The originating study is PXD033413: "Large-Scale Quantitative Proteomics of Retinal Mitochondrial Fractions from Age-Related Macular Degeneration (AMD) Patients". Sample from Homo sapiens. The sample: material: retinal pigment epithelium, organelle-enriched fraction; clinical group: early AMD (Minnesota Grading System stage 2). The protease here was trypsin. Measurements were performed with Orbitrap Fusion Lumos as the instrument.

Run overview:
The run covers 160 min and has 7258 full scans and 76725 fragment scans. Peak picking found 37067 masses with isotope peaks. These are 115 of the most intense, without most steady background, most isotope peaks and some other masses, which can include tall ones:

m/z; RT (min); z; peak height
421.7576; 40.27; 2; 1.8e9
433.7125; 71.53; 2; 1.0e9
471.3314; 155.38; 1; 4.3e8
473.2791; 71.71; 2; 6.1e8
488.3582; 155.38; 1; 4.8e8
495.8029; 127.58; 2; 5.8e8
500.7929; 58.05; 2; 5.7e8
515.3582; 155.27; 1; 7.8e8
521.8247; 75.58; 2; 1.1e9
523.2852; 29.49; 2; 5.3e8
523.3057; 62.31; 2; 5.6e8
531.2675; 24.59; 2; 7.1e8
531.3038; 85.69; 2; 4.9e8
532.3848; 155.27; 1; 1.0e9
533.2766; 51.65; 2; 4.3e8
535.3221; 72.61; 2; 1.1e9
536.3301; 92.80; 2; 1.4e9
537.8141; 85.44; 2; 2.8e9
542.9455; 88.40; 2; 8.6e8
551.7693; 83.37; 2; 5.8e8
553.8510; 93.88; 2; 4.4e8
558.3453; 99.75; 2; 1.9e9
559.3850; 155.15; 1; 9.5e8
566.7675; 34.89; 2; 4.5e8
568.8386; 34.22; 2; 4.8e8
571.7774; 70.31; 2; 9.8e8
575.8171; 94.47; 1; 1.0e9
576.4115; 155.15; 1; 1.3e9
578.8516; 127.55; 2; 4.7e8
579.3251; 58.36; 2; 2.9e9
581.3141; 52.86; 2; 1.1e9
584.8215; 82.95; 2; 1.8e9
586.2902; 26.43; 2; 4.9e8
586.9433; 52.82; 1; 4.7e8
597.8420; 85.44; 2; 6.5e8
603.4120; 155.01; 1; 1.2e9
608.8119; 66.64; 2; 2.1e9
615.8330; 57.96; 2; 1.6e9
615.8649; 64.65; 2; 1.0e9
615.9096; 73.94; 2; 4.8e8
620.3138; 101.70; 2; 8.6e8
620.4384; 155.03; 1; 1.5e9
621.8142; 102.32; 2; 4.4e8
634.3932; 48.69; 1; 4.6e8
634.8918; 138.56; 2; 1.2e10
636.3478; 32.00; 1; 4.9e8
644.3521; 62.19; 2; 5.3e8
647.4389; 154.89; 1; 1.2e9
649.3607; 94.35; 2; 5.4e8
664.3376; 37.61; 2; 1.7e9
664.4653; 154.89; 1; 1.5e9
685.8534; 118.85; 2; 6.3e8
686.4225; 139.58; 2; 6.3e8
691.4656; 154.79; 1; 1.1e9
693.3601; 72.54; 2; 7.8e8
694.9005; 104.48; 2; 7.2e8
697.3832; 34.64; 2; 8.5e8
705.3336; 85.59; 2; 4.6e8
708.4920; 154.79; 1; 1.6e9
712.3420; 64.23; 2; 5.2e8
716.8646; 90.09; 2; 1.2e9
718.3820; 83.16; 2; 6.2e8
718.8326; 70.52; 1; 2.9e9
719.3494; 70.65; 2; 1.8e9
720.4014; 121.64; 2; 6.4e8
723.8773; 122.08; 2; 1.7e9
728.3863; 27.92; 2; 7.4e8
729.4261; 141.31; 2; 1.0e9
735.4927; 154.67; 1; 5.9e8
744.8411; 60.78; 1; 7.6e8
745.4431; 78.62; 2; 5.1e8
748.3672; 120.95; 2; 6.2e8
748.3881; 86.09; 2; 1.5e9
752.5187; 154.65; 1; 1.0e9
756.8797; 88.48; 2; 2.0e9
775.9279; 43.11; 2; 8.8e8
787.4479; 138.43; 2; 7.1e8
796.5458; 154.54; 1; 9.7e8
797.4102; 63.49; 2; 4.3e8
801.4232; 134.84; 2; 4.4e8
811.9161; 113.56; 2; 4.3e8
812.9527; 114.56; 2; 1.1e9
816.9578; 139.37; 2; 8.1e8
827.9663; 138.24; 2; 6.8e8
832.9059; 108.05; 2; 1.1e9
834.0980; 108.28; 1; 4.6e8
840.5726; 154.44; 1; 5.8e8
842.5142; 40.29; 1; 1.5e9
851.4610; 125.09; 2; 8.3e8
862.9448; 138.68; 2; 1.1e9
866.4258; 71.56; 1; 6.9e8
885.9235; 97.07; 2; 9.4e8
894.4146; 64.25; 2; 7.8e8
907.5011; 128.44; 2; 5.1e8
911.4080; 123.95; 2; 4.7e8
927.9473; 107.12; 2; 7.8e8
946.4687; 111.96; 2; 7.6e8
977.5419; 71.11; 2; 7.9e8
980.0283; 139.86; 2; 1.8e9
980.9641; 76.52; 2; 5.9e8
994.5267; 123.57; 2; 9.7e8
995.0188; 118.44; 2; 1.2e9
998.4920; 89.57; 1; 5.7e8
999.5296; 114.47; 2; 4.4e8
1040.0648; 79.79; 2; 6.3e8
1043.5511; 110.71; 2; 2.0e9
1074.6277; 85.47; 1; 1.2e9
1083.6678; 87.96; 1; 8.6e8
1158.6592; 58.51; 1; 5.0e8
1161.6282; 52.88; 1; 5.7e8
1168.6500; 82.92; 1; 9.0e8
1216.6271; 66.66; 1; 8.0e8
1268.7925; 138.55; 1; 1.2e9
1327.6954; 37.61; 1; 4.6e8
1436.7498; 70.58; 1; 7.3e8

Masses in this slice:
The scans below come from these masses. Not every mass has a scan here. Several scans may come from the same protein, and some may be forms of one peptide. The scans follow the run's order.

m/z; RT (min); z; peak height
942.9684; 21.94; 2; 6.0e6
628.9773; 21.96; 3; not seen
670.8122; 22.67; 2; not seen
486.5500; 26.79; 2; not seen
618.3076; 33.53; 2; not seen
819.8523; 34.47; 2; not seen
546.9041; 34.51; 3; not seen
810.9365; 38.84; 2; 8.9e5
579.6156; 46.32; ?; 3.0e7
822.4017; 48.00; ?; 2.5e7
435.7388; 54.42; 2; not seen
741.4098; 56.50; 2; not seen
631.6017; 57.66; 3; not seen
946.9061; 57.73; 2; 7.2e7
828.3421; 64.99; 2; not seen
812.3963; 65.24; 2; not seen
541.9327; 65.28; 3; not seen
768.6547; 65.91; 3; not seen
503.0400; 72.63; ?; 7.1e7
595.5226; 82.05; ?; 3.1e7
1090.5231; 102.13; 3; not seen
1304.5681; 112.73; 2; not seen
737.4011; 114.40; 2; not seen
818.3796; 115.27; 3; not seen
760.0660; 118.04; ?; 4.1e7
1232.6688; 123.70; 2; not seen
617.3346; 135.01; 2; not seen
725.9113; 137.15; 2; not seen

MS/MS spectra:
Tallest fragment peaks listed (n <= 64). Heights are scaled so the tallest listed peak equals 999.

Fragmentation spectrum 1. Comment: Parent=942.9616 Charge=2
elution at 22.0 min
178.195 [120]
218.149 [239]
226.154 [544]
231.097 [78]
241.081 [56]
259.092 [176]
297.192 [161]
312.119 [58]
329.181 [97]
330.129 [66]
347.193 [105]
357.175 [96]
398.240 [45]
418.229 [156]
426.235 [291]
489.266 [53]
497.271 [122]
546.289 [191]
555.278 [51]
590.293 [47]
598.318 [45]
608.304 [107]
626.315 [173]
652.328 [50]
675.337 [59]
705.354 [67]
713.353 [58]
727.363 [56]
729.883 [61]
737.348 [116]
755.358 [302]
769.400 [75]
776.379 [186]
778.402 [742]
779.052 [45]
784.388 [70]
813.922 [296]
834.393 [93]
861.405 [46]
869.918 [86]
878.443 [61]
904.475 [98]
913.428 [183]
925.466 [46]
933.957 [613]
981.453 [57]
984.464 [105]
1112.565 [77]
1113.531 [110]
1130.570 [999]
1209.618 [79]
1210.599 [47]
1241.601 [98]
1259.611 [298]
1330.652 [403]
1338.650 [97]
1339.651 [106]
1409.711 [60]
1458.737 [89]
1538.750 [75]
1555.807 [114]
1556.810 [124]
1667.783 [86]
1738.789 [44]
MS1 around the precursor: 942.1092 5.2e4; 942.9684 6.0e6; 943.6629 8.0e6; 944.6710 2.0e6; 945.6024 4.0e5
What each peak is: y2 +AK = 218.15 | y3 +E = 347.19 | y4 +A = 418.23 | y5 +A = 489.27 | y6 +G = 546.29 | y7 +E = 675.34 | y8 +T = 776.38 | y9 +K = 904.48 | y11 +PE = 1130.57 | y12 +E = 1259.61 | y13 +A = 1330.65 | y14 +K = 1458.74 | y14 2+ = 729.88 | y15 +P = 1555.81 | y15 2+ = 778.40 | y16 2+ +A = 813.92 | y17 2+ +E = 878.44 | b2 +EE = 259.09 | b3 +A = 330.13 | b5 +PK = 555.28 | b6 +A = 626.32 | b7 +E = 755.36 | b9 +PE = 981.45 | b11 +KT = 1210.60 | b12 +E = 1339.65 | b15 +GAA = 1538.75 | b16 +E = 1667.78 | b16 2+ = 834.39 | b17 2+ +A = 869.92 | y3-H2O = 329.18 | y11-H2O = 1112.57 | y11-NH3 = 1113.53 | y12-H2O = 1241.60 | y15-H2O 2+ = 769.40 | b2-H2O = 241.08 | b3-H2O = 312.12 | b6-H2O = 608.30 | b7-H2O = 737.35 | b17-NH3 2+ = 861.41 | a2 = 231.10 | a6 = 598.32 | a7 = 727.36 | parent-H2O 2+ = 933.96 | internal-PK = 226.15 | internal-APK = 297.19 | internal-EAPK = 426.24 | internal-PKAEPE = 652.33 | y15 isotope = 1556.81
Top hit: EEAPKAEPEKTEGAAEAK (very high, 99%)
Protein: Brain acid soluble protein 1 (BASP1, P80723)

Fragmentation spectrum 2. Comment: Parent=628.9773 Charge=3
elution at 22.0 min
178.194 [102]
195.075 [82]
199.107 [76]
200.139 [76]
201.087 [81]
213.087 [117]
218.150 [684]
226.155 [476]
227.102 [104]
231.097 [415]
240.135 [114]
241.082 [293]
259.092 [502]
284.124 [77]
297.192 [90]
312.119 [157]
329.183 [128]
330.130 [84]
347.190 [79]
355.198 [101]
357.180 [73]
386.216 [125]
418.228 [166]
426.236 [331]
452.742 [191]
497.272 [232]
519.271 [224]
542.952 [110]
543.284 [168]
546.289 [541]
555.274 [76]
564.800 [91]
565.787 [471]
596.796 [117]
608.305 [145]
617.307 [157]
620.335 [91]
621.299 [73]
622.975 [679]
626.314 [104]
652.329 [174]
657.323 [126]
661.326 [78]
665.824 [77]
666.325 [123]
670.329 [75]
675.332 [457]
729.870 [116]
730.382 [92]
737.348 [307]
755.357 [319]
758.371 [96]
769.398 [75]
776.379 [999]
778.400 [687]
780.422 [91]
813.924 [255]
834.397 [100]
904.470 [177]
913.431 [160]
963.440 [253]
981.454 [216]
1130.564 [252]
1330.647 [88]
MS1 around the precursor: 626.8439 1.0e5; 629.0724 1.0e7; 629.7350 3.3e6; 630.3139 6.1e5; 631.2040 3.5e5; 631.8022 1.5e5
Same neutral mass as scan 1, in a different charge state and at about the same time. Recurring here: that scan's y7, y8, y9, y11, y13, y14 2+, y15 2+ and y16 2+.
What each peak is: y2 +AK = 218.15 | y3 +E = 347.19 | y4 +A = 418.23 | y6 +GA = 546.29 | y7 +E = 675.33 | y8 +T = 776.38 | y9 +K = 904.47 | y9 2+ = 452.74 | y11 +PE = 1130.56 | y11 2+ = 565.79 | y13 +AE = 1330.65 | y13 2+ = 665.82 | y14 2+ +K = 729.87 | y15 2+ +P = 778.40 | y15 3+ = 519.27 | y16 2+ +A = 813.92 | y16 3+ = 542.95 | b2 +EE = 259.09 | b3 +A = 330.13 | b5 +PK = 555.27 | b6 +A = 626.31 | b7 +E = 755.36 | b9 +PE = 981.45 | b12 2+ +KTE = 670.33 | b16 2+ = 834.40 | y2-H2O = 200.14 | y3-H2O = 329.18 | y7-H2O = 657.32 | y8-H2O = 758.37 | y12-H2O 2+ = 621.30 | y15-H2O 2+ = 769.40 | b2-H2O = 241.08 | b3-H2O = 312.12 | b6-H2O = 608.31 | b7-H2O = 737.35 | b9-H2O = 963.44 | b11-H2O 2+ = 596.80 | b12-H2O 2+ = 661.33 | a2 = 231.10 | parent-H2O 3+ = 622.98 | internal-EP-CO = 199.11 | internal-EA = 201.09 | internal-PK = 226.16 | internal-EP = 227.10 | internal-APK = 297.19 | internal-PEK = 355.20 | internal-EAPK = 426.24 | internal-PKAEPE = 652.33 | y16 3+ isotope = 543.28 | y13 2+ isotope = 666.33
Top hit: EEAPKAEPEKTEGAAEAK (very high, 99%)
Protein: Brain acid soluble protein 1 (BASP1, P80723)

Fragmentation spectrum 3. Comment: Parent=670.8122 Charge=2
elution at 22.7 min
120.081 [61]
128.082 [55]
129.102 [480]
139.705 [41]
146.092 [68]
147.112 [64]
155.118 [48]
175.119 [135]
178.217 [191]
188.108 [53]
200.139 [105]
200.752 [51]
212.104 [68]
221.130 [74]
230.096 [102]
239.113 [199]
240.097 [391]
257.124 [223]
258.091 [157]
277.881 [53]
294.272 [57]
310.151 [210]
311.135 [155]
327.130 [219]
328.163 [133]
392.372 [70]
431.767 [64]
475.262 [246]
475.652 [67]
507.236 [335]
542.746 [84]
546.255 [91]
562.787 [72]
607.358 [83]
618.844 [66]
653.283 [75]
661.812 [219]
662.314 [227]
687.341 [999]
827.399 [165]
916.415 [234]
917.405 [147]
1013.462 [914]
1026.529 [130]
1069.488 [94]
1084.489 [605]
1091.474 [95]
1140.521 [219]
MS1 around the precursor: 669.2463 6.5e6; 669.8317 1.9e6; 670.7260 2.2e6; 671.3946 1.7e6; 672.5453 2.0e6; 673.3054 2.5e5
What each peak is: y1 +R = 175.12 | y4 +NSV = 475.26 | y6 +PD = 687.34 | y9 +GGD = 916.42 | y10 +P = 1013.46 | y10 2+ = 507.24 | b2 +QQ = 257.12 | b3 +A = 328.16 | b2-H2O = 239.11 | b2-NH3 = 240.10 | b3-H2O = 310.15 | b3-NH3 = 311.14 | parent-H2O 2+ = 661.81 | internal-PGG = 212.10 | internal-PDN = 327.13 | parent-H2O 2+ isotope = 662.31
Top hit: QQAPGGDPDNSVR (very high, 99%)
Protein: Membrane-associated transporter protein (SLC45A2, Q9UMX9)

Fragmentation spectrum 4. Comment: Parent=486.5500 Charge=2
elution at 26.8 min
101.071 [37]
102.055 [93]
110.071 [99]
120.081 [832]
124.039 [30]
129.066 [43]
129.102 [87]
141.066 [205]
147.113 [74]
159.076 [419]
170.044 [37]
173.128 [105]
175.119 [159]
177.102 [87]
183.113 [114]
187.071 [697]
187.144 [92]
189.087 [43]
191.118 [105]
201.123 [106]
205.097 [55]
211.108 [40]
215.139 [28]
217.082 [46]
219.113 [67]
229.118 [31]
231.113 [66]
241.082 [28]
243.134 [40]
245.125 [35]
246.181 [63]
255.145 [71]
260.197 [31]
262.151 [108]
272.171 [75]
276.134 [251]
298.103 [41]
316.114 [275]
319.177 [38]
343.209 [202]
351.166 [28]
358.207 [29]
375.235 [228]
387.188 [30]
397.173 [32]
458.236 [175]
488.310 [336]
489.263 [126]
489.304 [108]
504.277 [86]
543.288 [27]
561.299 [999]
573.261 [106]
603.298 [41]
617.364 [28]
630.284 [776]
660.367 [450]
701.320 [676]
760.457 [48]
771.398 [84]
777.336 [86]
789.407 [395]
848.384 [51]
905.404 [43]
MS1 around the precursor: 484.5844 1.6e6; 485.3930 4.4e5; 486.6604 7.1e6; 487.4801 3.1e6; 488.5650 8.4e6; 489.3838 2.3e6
What each peak is: no assignments
Top hit: none found

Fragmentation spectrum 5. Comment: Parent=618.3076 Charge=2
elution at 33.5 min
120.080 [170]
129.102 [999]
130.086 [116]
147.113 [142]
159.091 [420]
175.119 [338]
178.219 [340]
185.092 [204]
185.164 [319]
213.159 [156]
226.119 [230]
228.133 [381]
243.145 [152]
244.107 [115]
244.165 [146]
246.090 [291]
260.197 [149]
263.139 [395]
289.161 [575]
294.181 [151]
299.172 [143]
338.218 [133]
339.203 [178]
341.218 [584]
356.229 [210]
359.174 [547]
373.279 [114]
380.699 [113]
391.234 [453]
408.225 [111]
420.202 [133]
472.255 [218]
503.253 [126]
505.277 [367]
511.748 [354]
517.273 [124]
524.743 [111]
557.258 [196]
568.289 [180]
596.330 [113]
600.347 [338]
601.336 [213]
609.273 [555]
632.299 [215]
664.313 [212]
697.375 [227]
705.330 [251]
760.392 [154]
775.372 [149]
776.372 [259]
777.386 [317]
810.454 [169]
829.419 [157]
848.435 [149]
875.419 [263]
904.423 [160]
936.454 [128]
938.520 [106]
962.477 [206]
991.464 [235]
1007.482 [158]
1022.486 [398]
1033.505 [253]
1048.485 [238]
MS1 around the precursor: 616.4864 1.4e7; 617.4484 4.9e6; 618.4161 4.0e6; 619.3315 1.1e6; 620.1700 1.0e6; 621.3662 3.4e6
What each peak is: y1 +K = 147.11 | y2 +P = 244.17 | y3 +P = 341.22 | y5 +YC[Carbamidomethyl] = 664.31 | y6 +I = 777.39 | y7 +A = 848.44 | y8 +N = 962.48 | y9 +A = 1033.51 | y1-H2O = 129.10 | y1-NH3 = 130.09 | b2-H2O = 185.09
Top hit: TTANAIYC[Carbamidomethyl]PPK (high, 90%)
Protein: 26S proteasome non-ATPase regulatory subunit 11 (PSMD11, O00231)
Likely co-fragmented peptide: GLQQITGHGGLR, charge 2, m/z 618.84; its peaks: y1 = 175.12 | b3 = 299.17 | y6 = 596.33 | y7 = 697.38 | y8 = 810.45 | y9 = 938.52

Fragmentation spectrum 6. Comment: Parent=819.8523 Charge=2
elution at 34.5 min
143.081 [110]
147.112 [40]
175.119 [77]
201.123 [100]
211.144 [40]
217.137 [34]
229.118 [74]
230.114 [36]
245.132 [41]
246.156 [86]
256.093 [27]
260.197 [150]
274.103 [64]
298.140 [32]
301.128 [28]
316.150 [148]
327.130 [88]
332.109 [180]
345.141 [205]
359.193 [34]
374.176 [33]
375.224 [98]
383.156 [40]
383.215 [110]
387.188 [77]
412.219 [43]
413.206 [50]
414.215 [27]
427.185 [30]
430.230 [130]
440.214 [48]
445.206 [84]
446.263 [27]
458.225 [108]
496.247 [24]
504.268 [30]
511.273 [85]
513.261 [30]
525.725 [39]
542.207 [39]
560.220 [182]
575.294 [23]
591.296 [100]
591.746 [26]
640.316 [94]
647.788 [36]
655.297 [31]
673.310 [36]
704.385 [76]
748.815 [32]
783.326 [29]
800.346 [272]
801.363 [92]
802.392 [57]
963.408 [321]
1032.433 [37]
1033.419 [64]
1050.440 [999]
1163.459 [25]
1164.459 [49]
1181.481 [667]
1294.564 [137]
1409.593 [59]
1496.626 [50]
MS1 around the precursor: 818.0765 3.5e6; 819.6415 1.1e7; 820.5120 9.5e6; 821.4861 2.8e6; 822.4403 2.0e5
What each peak is: y1 +R = 175.12 | y2 +A = 246.16 | y3 +H = 383.22 | y4 +Q = 511.27 | y5 +E = 640.32 | y6 +C[Carbamidomethyl] = 800.35 | y7 +Y = 963.41 | y8 +S = 1050.44 | y8 2+ = 525.73 | y9 +M = 1181.48 | y10 +L = 1294.56 | y10 2+ = 647.79 | y11 +D = 1409.59 | y12 +S = 1496.63 | y12 2+ = 748.82 | b2 +AA = 143.08 | b3 +S = 230.11 | b4 +D = 345.14 | b5 +L = 458.23 | y6-NH3 = 783.33 | y8-H2O = 1032.43 | y8-NH3 = 1033.42 | y9-NH3 = 1164.46 | b4-H2O = 327.13 | b5-H2O = 440.21 | a5 = 430.23 | internal-DL-CO = 201.12 | internal-LM-CO = 217.14 | internal-DL = 229.12 | internal-LM = 245.13 | internal-ASD-H2O = 256.09 | internal-ASD = 274.10 | internal-SDL-H2O = 298.14 | internal-SDL = 316.15 | internal-ASDL = 387.19
Top hit: AASDLMSYC[Carbamidomethyl]EQHAR (very high, 99%)
Protein: Guanine nucleotide-binding protein G(I)/G(S)/G(O) subunit gamma-7 (GNG7, O60262)

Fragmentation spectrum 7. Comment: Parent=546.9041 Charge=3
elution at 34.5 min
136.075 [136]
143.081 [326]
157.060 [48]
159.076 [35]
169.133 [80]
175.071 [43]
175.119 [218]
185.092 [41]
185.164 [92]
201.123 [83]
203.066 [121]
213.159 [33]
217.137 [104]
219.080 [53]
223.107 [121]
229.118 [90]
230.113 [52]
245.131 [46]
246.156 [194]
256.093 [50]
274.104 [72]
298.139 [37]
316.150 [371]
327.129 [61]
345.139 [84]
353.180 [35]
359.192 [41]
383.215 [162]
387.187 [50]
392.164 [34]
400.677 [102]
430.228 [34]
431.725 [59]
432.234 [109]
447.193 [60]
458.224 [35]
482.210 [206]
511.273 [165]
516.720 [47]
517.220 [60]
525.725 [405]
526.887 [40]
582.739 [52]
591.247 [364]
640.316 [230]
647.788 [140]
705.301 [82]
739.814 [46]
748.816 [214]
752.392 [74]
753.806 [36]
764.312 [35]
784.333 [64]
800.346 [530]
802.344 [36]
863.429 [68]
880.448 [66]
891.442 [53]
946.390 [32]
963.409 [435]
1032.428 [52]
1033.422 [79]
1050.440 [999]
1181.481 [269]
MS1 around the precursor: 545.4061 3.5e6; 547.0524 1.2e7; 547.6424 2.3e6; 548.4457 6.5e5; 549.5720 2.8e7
Same neutral mass as scan 6, in a different charge state and at about the same time. Recurring here: scan 6's y5, y6, y7, y8, y8 2+, y9, y10 2+ and y12 2+.
What each peak is: y1 +R = 175.12 | y2 +A = 246.16 | y3 +H = 383.22 | y4 +Q = 511.27 | y5 +E = 640.32 | y6 +C[Carbamidomethyl] = 800.35 | y6 2+ = 400.68 | y7 +Y = 963.41 | y7 2+ = 482.21 | y8 +S = 1050.44 | y8 2+ = 525.73 | y9 +M = 1181.48 | y9 2+ = 591.25 | y10 2+ +L = 647.79 | y11 2+ +D = 705.30 | y12 2+ +S = 748.82 | y13 2+ +A = 784.33 | b2 +AA = 143.08 | b3 +S = 230.11 | b4 +D = 345.14 | b5 +L = 458.22 | y6-NH3 2+ = 392.16 | y7-NH3 = 946.39 | y8-H2O = 1032.43 | y8-NH3 = 1033.42 | y8-H2O 2+ = 516.72 | y12-H2O 2+ = 739.81 | b4-H2O = 327.13 | a5 = 430.23 | internal-AS = 159.08 | internal-SD-CO = 175.07 | internal-DL-CO = 201.12 | internal-SD = 203.07 | internal-LM-CO = 217.14 | internal-MS = 219.08 | internal-DL = 229.12 | internal-LM = 245.13 | internal-ASD-H2O = 256.09 | internal-ASD = 274.10 | internal-SDL-H2O = 298.14 | internal-SDL = 316.15 | internal-ASDL = 387.19 | internal-SDLM = 447.19 | Imm-Y = 136.08 | y8-H2O 2+ isotope = 517.22
Top hit: AASDLMSYC[Carbamidomethyl]EQHAR (very high, 99%)
Protein: Guanine nucleotide-binding protein G(I)/G(S)/G(O) subunit gamma-7 (GNG7, O60262)

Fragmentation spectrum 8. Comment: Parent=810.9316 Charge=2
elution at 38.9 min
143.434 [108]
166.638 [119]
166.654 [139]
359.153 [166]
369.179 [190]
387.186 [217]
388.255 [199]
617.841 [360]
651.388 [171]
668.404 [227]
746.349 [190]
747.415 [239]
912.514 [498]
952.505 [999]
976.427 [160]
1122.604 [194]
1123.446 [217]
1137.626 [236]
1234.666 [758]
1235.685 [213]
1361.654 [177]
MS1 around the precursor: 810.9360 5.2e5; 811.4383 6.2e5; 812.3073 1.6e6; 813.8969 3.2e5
What each peak is: y4 = 388.26 | y9 = 912.51 | y11 +PQ = 1137.63 | y12 +P = 1234.67 | y12 2+ = 617.84 | b3 +KEE = 387.19 | b13 = 1361.65 | b3-H2O = 369.18
Top hit: KEEPPQPQLAN[Deamidated]GALK (high, 90%)
Protein: GEL complex subunit OPTI (RAB5IF, Q9BUV8)

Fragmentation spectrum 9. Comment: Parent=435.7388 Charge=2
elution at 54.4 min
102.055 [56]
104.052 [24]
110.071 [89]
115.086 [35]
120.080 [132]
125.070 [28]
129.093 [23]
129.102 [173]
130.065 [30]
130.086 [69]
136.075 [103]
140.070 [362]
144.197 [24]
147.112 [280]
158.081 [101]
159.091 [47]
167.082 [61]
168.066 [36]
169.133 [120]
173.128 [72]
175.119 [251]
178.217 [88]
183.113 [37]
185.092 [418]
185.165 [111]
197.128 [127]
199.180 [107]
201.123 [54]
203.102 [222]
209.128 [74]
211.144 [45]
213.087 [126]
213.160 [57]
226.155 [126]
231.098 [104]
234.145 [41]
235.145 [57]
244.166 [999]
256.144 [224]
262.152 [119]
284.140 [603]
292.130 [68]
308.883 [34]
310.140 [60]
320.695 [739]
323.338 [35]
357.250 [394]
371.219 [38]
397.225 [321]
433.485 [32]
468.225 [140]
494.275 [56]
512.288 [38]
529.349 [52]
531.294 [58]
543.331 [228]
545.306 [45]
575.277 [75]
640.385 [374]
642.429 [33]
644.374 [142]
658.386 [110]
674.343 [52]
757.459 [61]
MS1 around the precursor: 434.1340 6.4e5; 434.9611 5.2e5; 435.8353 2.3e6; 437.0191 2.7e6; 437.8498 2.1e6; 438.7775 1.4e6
What each peak is: y1 +K = 147.11 | y2 +P = 244.17 | y3 +L = 357.25 | y4 +W = 543.33 | y5 +P = 640.39 | y5 2+ = 320.70 | y6 2+ +T = 371.22 | b2 +ET = 231.10 | y1-H2O = 129.10 | y1-NH3 = 130.09 | y2-H2O = 226.16 | b2-H2O = 213.09 | b3-H2O = 310.14 | a1 = 102.06 | a2 = 203.10 | internal-LP = 211.14 | internal-PW-CO = 256.14 | internal-PW = 284.14 | internal-PWL = 397.23 | internal-PWLP = 494.28 | Imm-W = 159.09
Top hit: ETPWLPK (very high, 99%)
Protein: Protein-arginine deiminase type-2 (PADI2, Q9Y2J8)

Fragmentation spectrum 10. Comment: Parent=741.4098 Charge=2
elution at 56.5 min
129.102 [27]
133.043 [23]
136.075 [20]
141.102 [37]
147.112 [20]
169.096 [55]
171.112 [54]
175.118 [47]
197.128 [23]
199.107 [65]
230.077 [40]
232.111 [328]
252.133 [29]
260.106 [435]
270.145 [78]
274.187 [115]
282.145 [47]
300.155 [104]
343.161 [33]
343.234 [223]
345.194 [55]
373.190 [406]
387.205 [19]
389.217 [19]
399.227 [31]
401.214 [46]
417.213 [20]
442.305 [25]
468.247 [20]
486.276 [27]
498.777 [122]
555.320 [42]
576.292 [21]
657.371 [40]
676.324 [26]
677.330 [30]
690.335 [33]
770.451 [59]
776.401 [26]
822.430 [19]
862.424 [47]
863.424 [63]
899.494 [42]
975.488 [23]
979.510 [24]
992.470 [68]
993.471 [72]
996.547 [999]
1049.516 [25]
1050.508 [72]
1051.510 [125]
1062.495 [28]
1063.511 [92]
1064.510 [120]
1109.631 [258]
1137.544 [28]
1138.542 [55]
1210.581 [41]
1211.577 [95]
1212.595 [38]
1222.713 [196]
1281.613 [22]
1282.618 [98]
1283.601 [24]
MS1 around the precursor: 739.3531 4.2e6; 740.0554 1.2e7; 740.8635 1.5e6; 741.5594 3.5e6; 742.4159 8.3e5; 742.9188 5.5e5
What each peak is: y1 +R = 175.12 | y3 +PE = 401.21 | y5 +QK = 657.37 | y6 +I = 770.45 | y7 +E = 899.49 | y8 +P = 996.55 | y8 2+ = 498.78 | y9 +L = 1109.63 | y9 2+ = 555.32 | y10 +I = 1222.71 | b2 +C[Carbamidomethyl]V = 260.11 | b3 +I = 373.19 | b4 +L = 486.28 | a1 = 133.04 | a2 = 232.11 | a3 = 345.19 | internal-PEIQ = 468.25
Top hit: C[Carbamidomethyl]VILPEIQKPER (very high, 99%)
Protein: Protein transport protein Sec61 subunit alpha isoform 1 (SEC61A1, P61619)

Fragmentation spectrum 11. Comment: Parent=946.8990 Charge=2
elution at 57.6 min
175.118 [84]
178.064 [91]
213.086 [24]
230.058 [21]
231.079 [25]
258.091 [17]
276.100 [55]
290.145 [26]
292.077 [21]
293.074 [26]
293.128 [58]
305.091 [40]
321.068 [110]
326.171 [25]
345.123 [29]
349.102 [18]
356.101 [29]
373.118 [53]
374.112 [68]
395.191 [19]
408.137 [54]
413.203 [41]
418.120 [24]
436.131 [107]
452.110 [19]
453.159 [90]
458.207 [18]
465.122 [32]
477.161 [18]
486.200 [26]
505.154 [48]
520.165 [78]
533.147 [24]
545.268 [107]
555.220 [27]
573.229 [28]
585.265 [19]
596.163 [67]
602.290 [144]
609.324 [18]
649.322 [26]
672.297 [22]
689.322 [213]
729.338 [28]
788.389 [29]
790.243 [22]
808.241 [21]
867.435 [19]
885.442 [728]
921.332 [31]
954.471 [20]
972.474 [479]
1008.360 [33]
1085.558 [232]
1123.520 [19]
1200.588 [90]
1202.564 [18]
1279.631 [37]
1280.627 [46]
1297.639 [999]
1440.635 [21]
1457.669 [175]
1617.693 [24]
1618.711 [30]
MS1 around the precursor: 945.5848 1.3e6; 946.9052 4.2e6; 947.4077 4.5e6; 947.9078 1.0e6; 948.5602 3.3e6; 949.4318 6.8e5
What each peak is: y1 +R = 175.12 | y2 +D = 290.15 | y5 +PGT = 545.27 | y6 +G = 602.29 | y7 +S = 689.32 | y8 +V = 788.39 | y9 +P = 885.44 | y10 +S = 972.47 | y11 +L = 1085.56 | y12 +D = 1200.59 | y13 +P = 1297.64 | y13 2+ = 649.32 | y14 +C[Carbamidomethyl] = 1457.67 | y14 2+ = 729.34 | y15 +C[Carbamidomethyl] = 1617.69 | b3 +SGM = 276.10 | b4 +C[Carbamidomethyl] = 436.13 | b5 +C[Carbamidomethyl] = 596.16 | b7 +PD = 808.24 | b8 +L = 921.33 | b9 +S = 1008.36 | y6-NH3 = 585.27 | y7-NH3 = 672.30 | y9-H2O = 867.44 | y10-H2O = 954.47 | y13-H2O = 1279.63 | y14-NH3 = 1440.64 | b3-H2O = 258.09 | b4-H2O = 418.12 | a4 = 408.14 | internal-PD = 213.09 | internal-MC[Carbamidomethyl] = 292.08 | internal-C[Carbamidomethyl]C[Carbamidomethyl]-CO = 293.07 | internal-C[Carbamidomethyl]C[Carbamidomethyl] = 321.07 | internal-PDL = 326.17 | internal-GMC[Carbamidomethyl] = 349.10 | internal-C[Carbamidomethyl]PD = 373.12 | internal-PDLS = 413.20 | internal-MC[Carbamidomethyl]C[Carbamidomethyl] = 452.11 | internal-C[Carbamidomethyl]PDL = 486.20 | internal-C[Carbamidomethyl]C[Carbamidomethyl]PD = 533.15 | internal-PDLSPV = 609.32 | y13-H2O isotope = 1280.63
Top hit: SGMC[Carbamidomethyl]C[Carbamidomethyl]PDLSPVSGPGTDR (very high, 99%)
Protein: 5,6-dihydroxyindole-2-carboxylic acid oxidase (TYRP1, P17643)

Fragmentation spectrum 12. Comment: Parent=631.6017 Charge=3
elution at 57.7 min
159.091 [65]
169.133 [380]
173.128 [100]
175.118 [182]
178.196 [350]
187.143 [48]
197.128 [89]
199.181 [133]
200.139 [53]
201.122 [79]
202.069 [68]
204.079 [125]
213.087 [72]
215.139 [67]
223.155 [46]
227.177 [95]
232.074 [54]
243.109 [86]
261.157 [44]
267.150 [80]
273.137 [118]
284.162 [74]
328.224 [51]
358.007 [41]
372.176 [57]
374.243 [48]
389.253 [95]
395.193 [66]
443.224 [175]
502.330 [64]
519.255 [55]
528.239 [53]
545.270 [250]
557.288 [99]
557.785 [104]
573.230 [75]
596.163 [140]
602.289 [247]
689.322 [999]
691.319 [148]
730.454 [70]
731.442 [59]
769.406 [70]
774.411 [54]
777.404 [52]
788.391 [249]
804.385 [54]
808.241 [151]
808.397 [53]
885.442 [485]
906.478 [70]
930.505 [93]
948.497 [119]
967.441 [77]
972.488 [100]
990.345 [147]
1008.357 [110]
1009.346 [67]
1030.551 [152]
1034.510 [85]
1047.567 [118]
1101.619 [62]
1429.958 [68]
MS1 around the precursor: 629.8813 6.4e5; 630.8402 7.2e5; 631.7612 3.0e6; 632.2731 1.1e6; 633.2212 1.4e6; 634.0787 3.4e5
Same neutral mass as scan 11, in a different charge state and at about the same time. The peaks in common include that scan's b7, b9, y1, y5, y6, y7, y8 and y9.
What each peak is: y1 +R = 175.12 | y5 = 545.27 | y5 2+ = 273.14 | y6 +G = 602.29 | y7 +S = 689.32 | y8 +V = 788.39 | y9 +P = 885.44 | y9 2+ = 443.22 | b5 = 596.16 | b7 +PD = 808.24 | b9 +LS = 1008.36 | y5-NH3 = 528.24 | b9-H2O = 990.35 | internal-PV-CO = 169.13 | internal-LS-CO = 173.13 | internal-PV = 197.13 | internal-LS = 201.12 | internal-PD = 213.09 | internal-SPV = 284.16
Top hit: SGMC[Carbamidomethyl]C[Carbamidomethyl]PDLSPVSGPGTDR (very high, 99%)
Protein: 5,6-dihydroxyindole-2-carboxylic acid oxidase (TYRP1, P17643)

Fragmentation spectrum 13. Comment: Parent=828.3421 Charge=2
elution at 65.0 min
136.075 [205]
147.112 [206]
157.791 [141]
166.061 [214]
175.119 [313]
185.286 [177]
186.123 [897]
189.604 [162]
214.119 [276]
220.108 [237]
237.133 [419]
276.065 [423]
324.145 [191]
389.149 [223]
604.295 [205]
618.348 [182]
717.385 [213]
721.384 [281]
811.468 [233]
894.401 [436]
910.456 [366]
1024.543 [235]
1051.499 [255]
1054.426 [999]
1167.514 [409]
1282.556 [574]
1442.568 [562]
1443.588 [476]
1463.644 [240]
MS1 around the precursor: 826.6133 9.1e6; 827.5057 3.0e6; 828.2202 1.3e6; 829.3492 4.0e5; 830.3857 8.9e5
What each peak is: y1 +R = 175.12 | y8 = 894.40 | y9 +C[Carbamidomethyl] = 1054.43 | y10 +I = 1167.51 | y11 +D = 1282.56 | y12 +C[Carbamidomethyl] = 1442.57 | b2 +NV = 214.12 | a2 = 186.12 | internal-C[Carbamidomethyl]D = 276.07 | internal-C[Carbamidomethyl]DI = 389.15
Top hit: NVC[Carbamidomethyl]DIC[Carbamidomethyl]TDDLMGSR (high, 90%)
Protein: 5,6-dihydroxyindole-2-carboxylic acid oxidase (TYRP1, P17643)

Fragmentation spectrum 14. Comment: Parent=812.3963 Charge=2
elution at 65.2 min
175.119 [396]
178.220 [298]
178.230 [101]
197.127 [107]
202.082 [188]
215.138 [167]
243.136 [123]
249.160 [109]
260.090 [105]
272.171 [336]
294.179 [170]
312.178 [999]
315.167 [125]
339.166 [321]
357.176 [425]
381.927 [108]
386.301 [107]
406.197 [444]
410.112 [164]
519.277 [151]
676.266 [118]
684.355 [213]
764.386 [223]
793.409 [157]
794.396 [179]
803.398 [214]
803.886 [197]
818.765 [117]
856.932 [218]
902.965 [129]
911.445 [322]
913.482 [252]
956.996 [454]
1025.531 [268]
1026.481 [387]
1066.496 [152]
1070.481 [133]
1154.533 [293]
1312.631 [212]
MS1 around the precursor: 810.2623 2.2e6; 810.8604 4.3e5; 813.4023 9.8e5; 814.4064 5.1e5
What each peak is: y1 +R = 175.12 | y2 +H = 312.18 | y6 = 764.39 | y7 +F = 911.45 | y8 +D = 1026.48 | y9 +Q = 1154.53 | b2 +EL = 243.14 | b3 +N = 357.18 | b11 = 1312.63 | b3-H2O = 339.17 | b9-H2O = 1066.50 | a2 = 215.14 | parent-H2O 2+ = 803.40 | parent-NH3 2+ = 803.89
Top hit: ELNLQDFSHLDHR (very high, 99%)
Protein: F-actin-uncapping protein LRRC16A (CARMIL1, Q5VZK9)

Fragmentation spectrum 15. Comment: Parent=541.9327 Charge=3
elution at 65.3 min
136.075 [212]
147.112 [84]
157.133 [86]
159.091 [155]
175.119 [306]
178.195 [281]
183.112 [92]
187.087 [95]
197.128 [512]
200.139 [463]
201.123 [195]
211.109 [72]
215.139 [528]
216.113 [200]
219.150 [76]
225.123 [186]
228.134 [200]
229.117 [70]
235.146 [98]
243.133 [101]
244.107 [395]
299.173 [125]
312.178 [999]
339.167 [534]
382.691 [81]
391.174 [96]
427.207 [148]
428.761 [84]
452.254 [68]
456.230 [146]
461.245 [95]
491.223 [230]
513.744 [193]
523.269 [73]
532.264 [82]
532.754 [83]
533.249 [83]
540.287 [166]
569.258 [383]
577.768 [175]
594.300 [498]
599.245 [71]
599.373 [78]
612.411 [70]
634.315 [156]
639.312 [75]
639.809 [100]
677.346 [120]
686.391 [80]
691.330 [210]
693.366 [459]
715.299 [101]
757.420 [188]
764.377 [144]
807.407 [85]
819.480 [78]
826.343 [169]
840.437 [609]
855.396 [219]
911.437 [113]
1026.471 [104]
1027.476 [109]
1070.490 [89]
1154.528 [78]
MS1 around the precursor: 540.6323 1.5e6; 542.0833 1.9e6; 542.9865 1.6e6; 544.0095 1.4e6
The same neutral mass as scan 14, at another charge and at about the same time. Recurring here: scan 14's b2, y1, y2, y6, y7, y8 and y9.
What each peak is: y1 +R = 175.12 | y2 +H = 312.18 | y3 +D = 427.21 | y4 +L = 540.29 | y5 +H = 677.35 | y6 +S = 764.38 | y6 2+ = 382.69 | y7 +F = 911.44 | y7 2+ = 456.23 | y8 +D = 1026.47 | y8 2+ = 513.74 | y9 +Q = 1154.53 | y9 2+ = 577.77 | y10 2+ +L = 634.32 | y11 2+ +N = 691.33 | b2 +EL = 243.13 | y4-NH3 = 523.27 | y9-NH3 2+ = 569.26 | b2-H2O = 225.12 | b3-H2O = 339.17 | b4-H2O = 452.25 | a2 = 215.14 | internal-LN-CO = 200.14 | internal-LD-CO = 201.12 | internal-LN = 228.13 | internal-LD = 229.12 | y8 isotope = 1027.48
Top hit: ELNLQDFSHLDHR (very high, 99%)
Protein: F-actin-uncapping protein LRRC16A (CARMIL1, Q5VZK9)

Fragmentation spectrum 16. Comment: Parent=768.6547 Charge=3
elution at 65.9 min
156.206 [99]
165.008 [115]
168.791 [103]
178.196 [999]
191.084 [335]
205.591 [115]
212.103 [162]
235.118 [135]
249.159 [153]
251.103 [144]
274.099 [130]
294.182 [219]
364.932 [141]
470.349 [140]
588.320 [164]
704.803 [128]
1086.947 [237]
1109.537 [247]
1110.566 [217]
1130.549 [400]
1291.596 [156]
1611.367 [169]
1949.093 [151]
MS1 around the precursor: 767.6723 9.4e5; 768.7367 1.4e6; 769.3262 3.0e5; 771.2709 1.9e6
What each peak is: y2 +FK = 294.18 | y4 +FF = 588.32 | y10 = 1130.55 | y19 2+ = 1086.95 | a2 = 191.08
Top hit: MSGEC[Carbamidomethyl]QSPHC[Carbamidomethyl]PGTSAEFFFK (low, 60%)
Protein: E3 ubiquitin-protein ligase parkin (PRKN, O60260), if the peptide is right

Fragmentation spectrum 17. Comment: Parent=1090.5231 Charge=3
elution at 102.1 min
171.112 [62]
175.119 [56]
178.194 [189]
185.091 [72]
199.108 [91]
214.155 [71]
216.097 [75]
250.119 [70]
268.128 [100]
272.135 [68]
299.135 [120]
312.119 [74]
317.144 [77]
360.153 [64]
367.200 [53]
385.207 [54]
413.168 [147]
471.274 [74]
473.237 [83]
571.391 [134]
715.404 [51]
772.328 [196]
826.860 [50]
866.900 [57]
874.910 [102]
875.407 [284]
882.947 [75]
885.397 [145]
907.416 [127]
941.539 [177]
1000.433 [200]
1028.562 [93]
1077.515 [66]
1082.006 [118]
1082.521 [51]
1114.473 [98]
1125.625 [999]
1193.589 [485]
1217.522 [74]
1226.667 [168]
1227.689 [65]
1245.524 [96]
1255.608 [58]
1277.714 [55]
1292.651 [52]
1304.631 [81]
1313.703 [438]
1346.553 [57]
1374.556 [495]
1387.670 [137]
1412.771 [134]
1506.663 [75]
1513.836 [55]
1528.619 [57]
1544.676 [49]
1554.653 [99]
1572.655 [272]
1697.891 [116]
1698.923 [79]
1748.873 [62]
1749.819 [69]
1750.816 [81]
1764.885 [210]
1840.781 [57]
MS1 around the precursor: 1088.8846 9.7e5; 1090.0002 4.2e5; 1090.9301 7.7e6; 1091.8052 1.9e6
What each peak is: y1 +R = 175.12 | y5 = 571.39 | y9 = 941.54 | y9 2+ = 471.27 | y10 +S = 1028.56 | y11 +P = 1125.63 | y12 +T = 1226.67 | y13 +S = 1313.70 | y14 +V = 1412.77 | y17 +PST = 1697.89 | b2 +RD = 272.14 | b7 = 772.33 | b8 +I = 885.40 | b9 +N[Deamidated] = 1000.43 | b11 +GG = 1114.47 | b12 +M = 1245.52 | b13 +E = 1374.56 | b15 +PT = 1572.66 | b15-H2O = 1554.65 | a12 = 1217.52 | a13 = 1346.55 | internal-LG = 171.11 | internal-PS = 185.09 | internal-PT = 199.11 | internal-PSTV = 385.21
Top hit: RDPSSNDIN[Deamidated]GGMEPTPSTVSTPSPSADLLGLR (very high, 99%)
Protein: AP-2 complex subunit alpha-1 (AP2A1, O95782)

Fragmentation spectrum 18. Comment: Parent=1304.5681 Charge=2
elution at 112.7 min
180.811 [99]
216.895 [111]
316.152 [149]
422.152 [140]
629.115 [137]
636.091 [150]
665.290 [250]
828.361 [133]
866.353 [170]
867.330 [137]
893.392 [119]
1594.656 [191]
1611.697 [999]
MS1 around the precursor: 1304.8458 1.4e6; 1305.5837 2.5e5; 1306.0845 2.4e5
What each peak is: y5 = 665.29 | y6 +Y = 828.36 | y13 = 1611.70 | b3 +TVD = 316.15 | y13-NH3 = 1594.66 | b7-H2O = 866.35 | b7-NH3 = 867.33 | internal-FC[Carbamidomethyl]N = 422.15
Top hit: TVDFC[Carbamidomethyl]NFIPDNSQLEYTQEC[Carbamidomethyl]K (low, 60%)
Protein: Regulator of MON1-CCZ1 complex (RMC1, Q96DM3), if the peptide is right

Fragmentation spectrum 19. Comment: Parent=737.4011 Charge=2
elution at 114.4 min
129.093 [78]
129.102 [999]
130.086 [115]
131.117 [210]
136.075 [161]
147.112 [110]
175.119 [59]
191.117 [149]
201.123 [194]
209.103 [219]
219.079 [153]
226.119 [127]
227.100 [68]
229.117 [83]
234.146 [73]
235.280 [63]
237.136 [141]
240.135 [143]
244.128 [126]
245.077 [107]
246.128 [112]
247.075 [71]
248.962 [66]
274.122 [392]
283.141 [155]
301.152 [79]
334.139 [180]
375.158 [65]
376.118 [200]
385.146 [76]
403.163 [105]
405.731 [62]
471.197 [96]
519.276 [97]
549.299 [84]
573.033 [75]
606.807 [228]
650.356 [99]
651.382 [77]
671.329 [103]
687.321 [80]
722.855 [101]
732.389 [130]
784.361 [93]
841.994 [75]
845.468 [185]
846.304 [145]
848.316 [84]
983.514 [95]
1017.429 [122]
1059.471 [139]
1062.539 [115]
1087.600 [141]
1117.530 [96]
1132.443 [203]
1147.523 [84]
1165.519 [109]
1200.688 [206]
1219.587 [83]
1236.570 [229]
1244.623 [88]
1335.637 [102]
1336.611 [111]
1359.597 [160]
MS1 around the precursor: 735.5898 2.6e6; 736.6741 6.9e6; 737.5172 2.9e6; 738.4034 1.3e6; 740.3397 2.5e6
What each peak is: y1 +K = 147.11 | y2 +S = 234.15 | y5 +GVE = 519.28 | y7 +NV = 732.39 | y8 +L = 845.47 | y10 +EL = 1087.60 | y11 +L = 1200.69 | b2 +LC[Carbamidomethyl] = 274.12 | y1-H2O = 129.10 | y1-NH3 = 130.09 | a2 = 246.13
Top hit: LC[Carbamidomethyl]LELLNVGVESK (very high, 99%)
Protein: Eukaryotic translation initiation factor 4 gamma 2 (EIF4G2, P78344)

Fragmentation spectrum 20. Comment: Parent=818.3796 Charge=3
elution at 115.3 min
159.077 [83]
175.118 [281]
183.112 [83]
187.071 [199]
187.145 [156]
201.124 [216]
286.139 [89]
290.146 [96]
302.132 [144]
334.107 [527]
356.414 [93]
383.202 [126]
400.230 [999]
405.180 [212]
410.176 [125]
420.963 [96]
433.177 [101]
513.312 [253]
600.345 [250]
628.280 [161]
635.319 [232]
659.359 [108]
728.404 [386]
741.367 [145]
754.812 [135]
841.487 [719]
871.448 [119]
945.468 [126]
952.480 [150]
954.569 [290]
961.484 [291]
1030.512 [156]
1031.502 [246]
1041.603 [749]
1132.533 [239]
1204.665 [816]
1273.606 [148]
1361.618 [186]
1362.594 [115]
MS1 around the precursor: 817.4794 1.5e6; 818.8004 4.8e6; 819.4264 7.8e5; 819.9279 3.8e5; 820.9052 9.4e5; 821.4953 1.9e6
What each peak is: y1 +R = 175.12 | y2 +D = 290.15 | y5 +TML = 635.32 | y8 +PTQ = 961.48 | y11 +GGG = 1132.53 | y14 +GDG = 1361.62 | b4 = 410.18 | b6 +AF = 628.28 | b7 +L = 741.37 | b9 +FG = 945.47
Top hit: ANHSAFLFGFGDGGGGPTQTMLDR (high, 90%)
Protein: Alpha-mannosidase 2C1 (MAN2C1, Q9NTJ4)
Likely co-fragmented peptide: MSDVYSILQSIPQR, charge 2, m/z 818.92; its peaks: b3 = 334.11 | y3 = 400.23 | b4 = 433.18 | y4 = 513.31 | y5 = 600.35 | y6 = 728.40 | y7 = 841.49 | y8 = 954.57 | y9 = 1041.60 | y10 = 1204.67

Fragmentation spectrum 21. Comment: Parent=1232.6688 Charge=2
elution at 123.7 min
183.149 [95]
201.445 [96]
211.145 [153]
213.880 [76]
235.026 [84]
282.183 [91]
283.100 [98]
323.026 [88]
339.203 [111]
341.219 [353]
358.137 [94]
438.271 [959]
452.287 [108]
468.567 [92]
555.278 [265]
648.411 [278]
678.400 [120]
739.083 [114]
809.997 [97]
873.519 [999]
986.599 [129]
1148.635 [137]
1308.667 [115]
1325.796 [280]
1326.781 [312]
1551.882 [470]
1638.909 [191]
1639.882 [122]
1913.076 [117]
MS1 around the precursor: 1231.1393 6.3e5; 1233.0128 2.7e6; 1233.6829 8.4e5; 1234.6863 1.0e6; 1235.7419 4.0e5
What each peak is: y3 +PPK = 341.22 | y4 +P = 438.27 | y6 +PL = 648.41 | y9 +PGA = 873.52 | y10 +L = 986.60 | y13 +PEL = 1325.80 | y15 +PE = 1551.88 | y16 +S = 1638.91 | b5 = 452.29 | internal-IP-CO = 183.15 | internal-IP = 211.15 | internal-PLA = 282.18 | internal-LPGA = 339.20 | internal-PLATGD = 555.28
Top hit: GIPLATGDTSPEPELLPGAPLPPPK (high, 90%)
Protein: Eukaryotic translation initiation factor 3 subunit G (EIF3G, O75821)

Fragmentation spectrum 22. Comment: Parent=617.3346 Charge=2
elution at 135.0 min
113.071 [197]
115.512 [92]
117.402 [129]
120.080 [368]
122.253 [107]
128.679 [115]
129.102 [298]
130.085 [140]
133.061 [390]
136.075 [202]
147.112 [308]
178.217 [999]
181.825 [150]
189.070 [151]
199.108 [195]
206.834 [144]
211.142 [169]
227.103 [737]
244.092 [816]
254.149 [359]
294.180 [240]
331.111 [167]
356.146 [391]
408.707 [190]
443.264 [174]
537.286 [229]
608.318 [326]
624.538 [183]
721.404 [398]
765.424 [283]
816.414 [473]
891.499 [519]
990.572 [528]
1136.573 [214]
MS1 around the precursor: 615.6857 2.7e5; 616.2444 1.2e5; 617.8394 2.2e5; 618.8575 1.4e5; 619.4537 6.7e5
What each peak is: y1 +K = 147.11 | y2 +F = 294.18 | y4 +GW = 537.29 | y5 +A = 608.32 | y6 +L = 721.40 | y8 +GI = 891.50 | y9 +V = 990.57 | b2 +DQ = 244.09 | y1-H2O = 129.10 | y1-NH3 = 130.09 | Imm-F = 120.08
Top hit: DQVGILAGWFK (very high, 99%)
Protein: Protein Smaug homolog 2 (SAMD4B, Q5PRF9)

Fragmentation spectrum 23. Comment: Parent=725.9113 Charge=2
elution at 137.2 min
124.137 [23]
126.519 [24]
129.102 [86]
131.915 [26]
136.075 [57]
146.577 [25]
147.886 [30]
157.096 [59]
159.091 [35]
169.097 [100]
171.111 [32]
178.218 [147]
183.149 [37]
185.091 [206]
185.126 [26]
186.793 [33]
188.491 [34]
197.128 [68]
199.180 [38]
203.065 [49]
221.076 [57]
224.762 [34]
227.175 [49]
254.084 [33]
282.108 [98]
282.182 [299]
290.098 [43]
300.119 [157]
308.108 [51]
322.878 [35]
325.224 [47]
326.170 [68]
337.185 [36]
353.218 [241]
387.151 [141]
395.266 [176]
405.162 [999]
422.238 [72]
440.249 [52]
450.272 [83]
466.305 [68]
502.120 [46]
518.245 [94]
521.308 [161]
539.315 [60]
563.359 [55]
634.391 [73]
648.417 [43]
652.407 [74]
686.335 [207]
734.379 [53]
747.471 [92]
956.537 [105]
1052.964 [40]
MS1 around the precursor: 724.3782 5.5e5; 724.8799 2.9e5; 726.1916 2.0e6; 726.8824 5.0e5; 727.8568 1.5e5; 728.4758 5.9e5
What each peak is: y2 +DS = 221.08 | y3 +S = 308.11 | y4 +P = 405.16 | y5 +L = 518.25 | y7 +PA = 686.34 | b2 +LL = 227.18 | b4 +PA = 395.27 | y2-H2O = 203.07 | y3-H2O = 290.10 | y4-H2O = 387.15 | b8-H2O = 747.47 | a2 = 199.18 | internal-PS-CO = 157.10 | internal-PA = 169.10 | internal-PS = 185.09 | internal-AL = 185.13 | internal-VP = 197.13 | internal-PSD-H2O = 282.11 | internal-LPA = 282.18 | internal-PSD = 300.12 | internal-PALA = 353.22 | internal-PALAS = 440.25 | internal-PALASV = 539.32
Top hit: LLPALASVPALPSDS (very high, 99%)
Protein: Aminoacylase-1 (ACY1, Q03154)

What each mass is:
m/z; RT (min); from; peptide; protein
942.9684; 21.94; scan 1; EEAPKAEPEKTEGAAEAK; BASP1
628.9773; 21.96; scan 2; EEAPKAEPEKTEGAAEAK; BASP1
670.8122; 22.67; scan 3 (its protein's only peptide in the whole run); QQAPGGDPDNSVR; SLC45A2 (rests on one peptide)
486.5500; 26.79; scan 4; unknown; -
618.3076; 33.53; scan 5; TTANAIYC[Carbamidomethyl]PPK; PSMD11
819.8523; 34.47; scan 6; AASDLMSYC[Carbamidomethyl]EQHAR; GNG7
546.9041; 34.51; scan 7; AASDLMSYC[Carbamidomethyl]EQHAR; GNG7
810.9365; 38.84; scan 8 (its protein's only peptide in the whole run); KEEPPQPQLAN[Deamidated]GALK; RAB5IF (rests on one peptide)
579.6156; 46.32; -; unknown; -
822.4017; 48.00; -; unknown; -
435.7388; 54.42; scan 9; ETPWLPK; PADI2
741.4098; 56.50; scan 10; C[Carbamidomethyl]VILPEIQKPER; SEC61A1
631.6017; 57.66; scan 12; SGMC[Carbamidomethyl]C[Carbamidomethyl]PDLSPVSGPGTDR; TYRP1
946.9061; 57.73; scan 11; SGMC[Carbamidomethyl]C[Carbamidomethyl]PDLSPVSGPGTDR; TYRP1
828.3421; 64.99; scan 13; NVC[Carbamidomethyl]DIC[Carbamidomethyl]TDDLMGSR; TYRP1
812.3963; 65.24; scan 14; ELNLQDFSHLDHR; CARMIL1
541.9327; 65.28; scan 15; ELNLQDFSHLDHR; CARMIL1
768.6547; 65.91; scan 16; MSGEC[Carbamidomethyl]QSPHC[Carbamidomethyl]PGTSAEFFFK (uncertain); PRKN, if the peptide is right
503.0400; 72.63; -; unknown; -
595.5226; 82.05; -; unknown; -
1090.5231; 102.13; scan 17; RDPSSNDIN[Deamidated]GGMEPTPSTVSTPSPSADLLGLR; AP2A1
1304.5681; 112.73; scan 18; TVDFC[Carbamidomethyl]NFIPDNSQLEYTQEC[Carbamidomethyl]K (uncertain); RMC1, if the peptide is right
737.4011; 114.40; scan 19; LC[Carbamidomethyl]LELLNVGVESK; EIF4G2
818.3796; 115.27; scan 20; ANHSAFLFGFGDGGGGPTQTMLDR; MAN2C1
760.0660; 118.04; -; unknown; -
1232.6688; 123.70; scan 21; GIPLATGDTSPEPELLPGAPLPPPK; EIF3G
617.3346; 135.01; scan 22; DQVGILAGWFK; SAMD4B
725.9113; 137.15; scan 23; LLPALASVPALPSDS; ACY1

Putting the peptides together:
- Scans 11, 12 and 13: 2 peptides of 5,6-dihydroxyindole-2-carboxylic acid oxidase (TYRP1, P17643). These scans cover residues 38-55 and 256-269 of its 537 residues.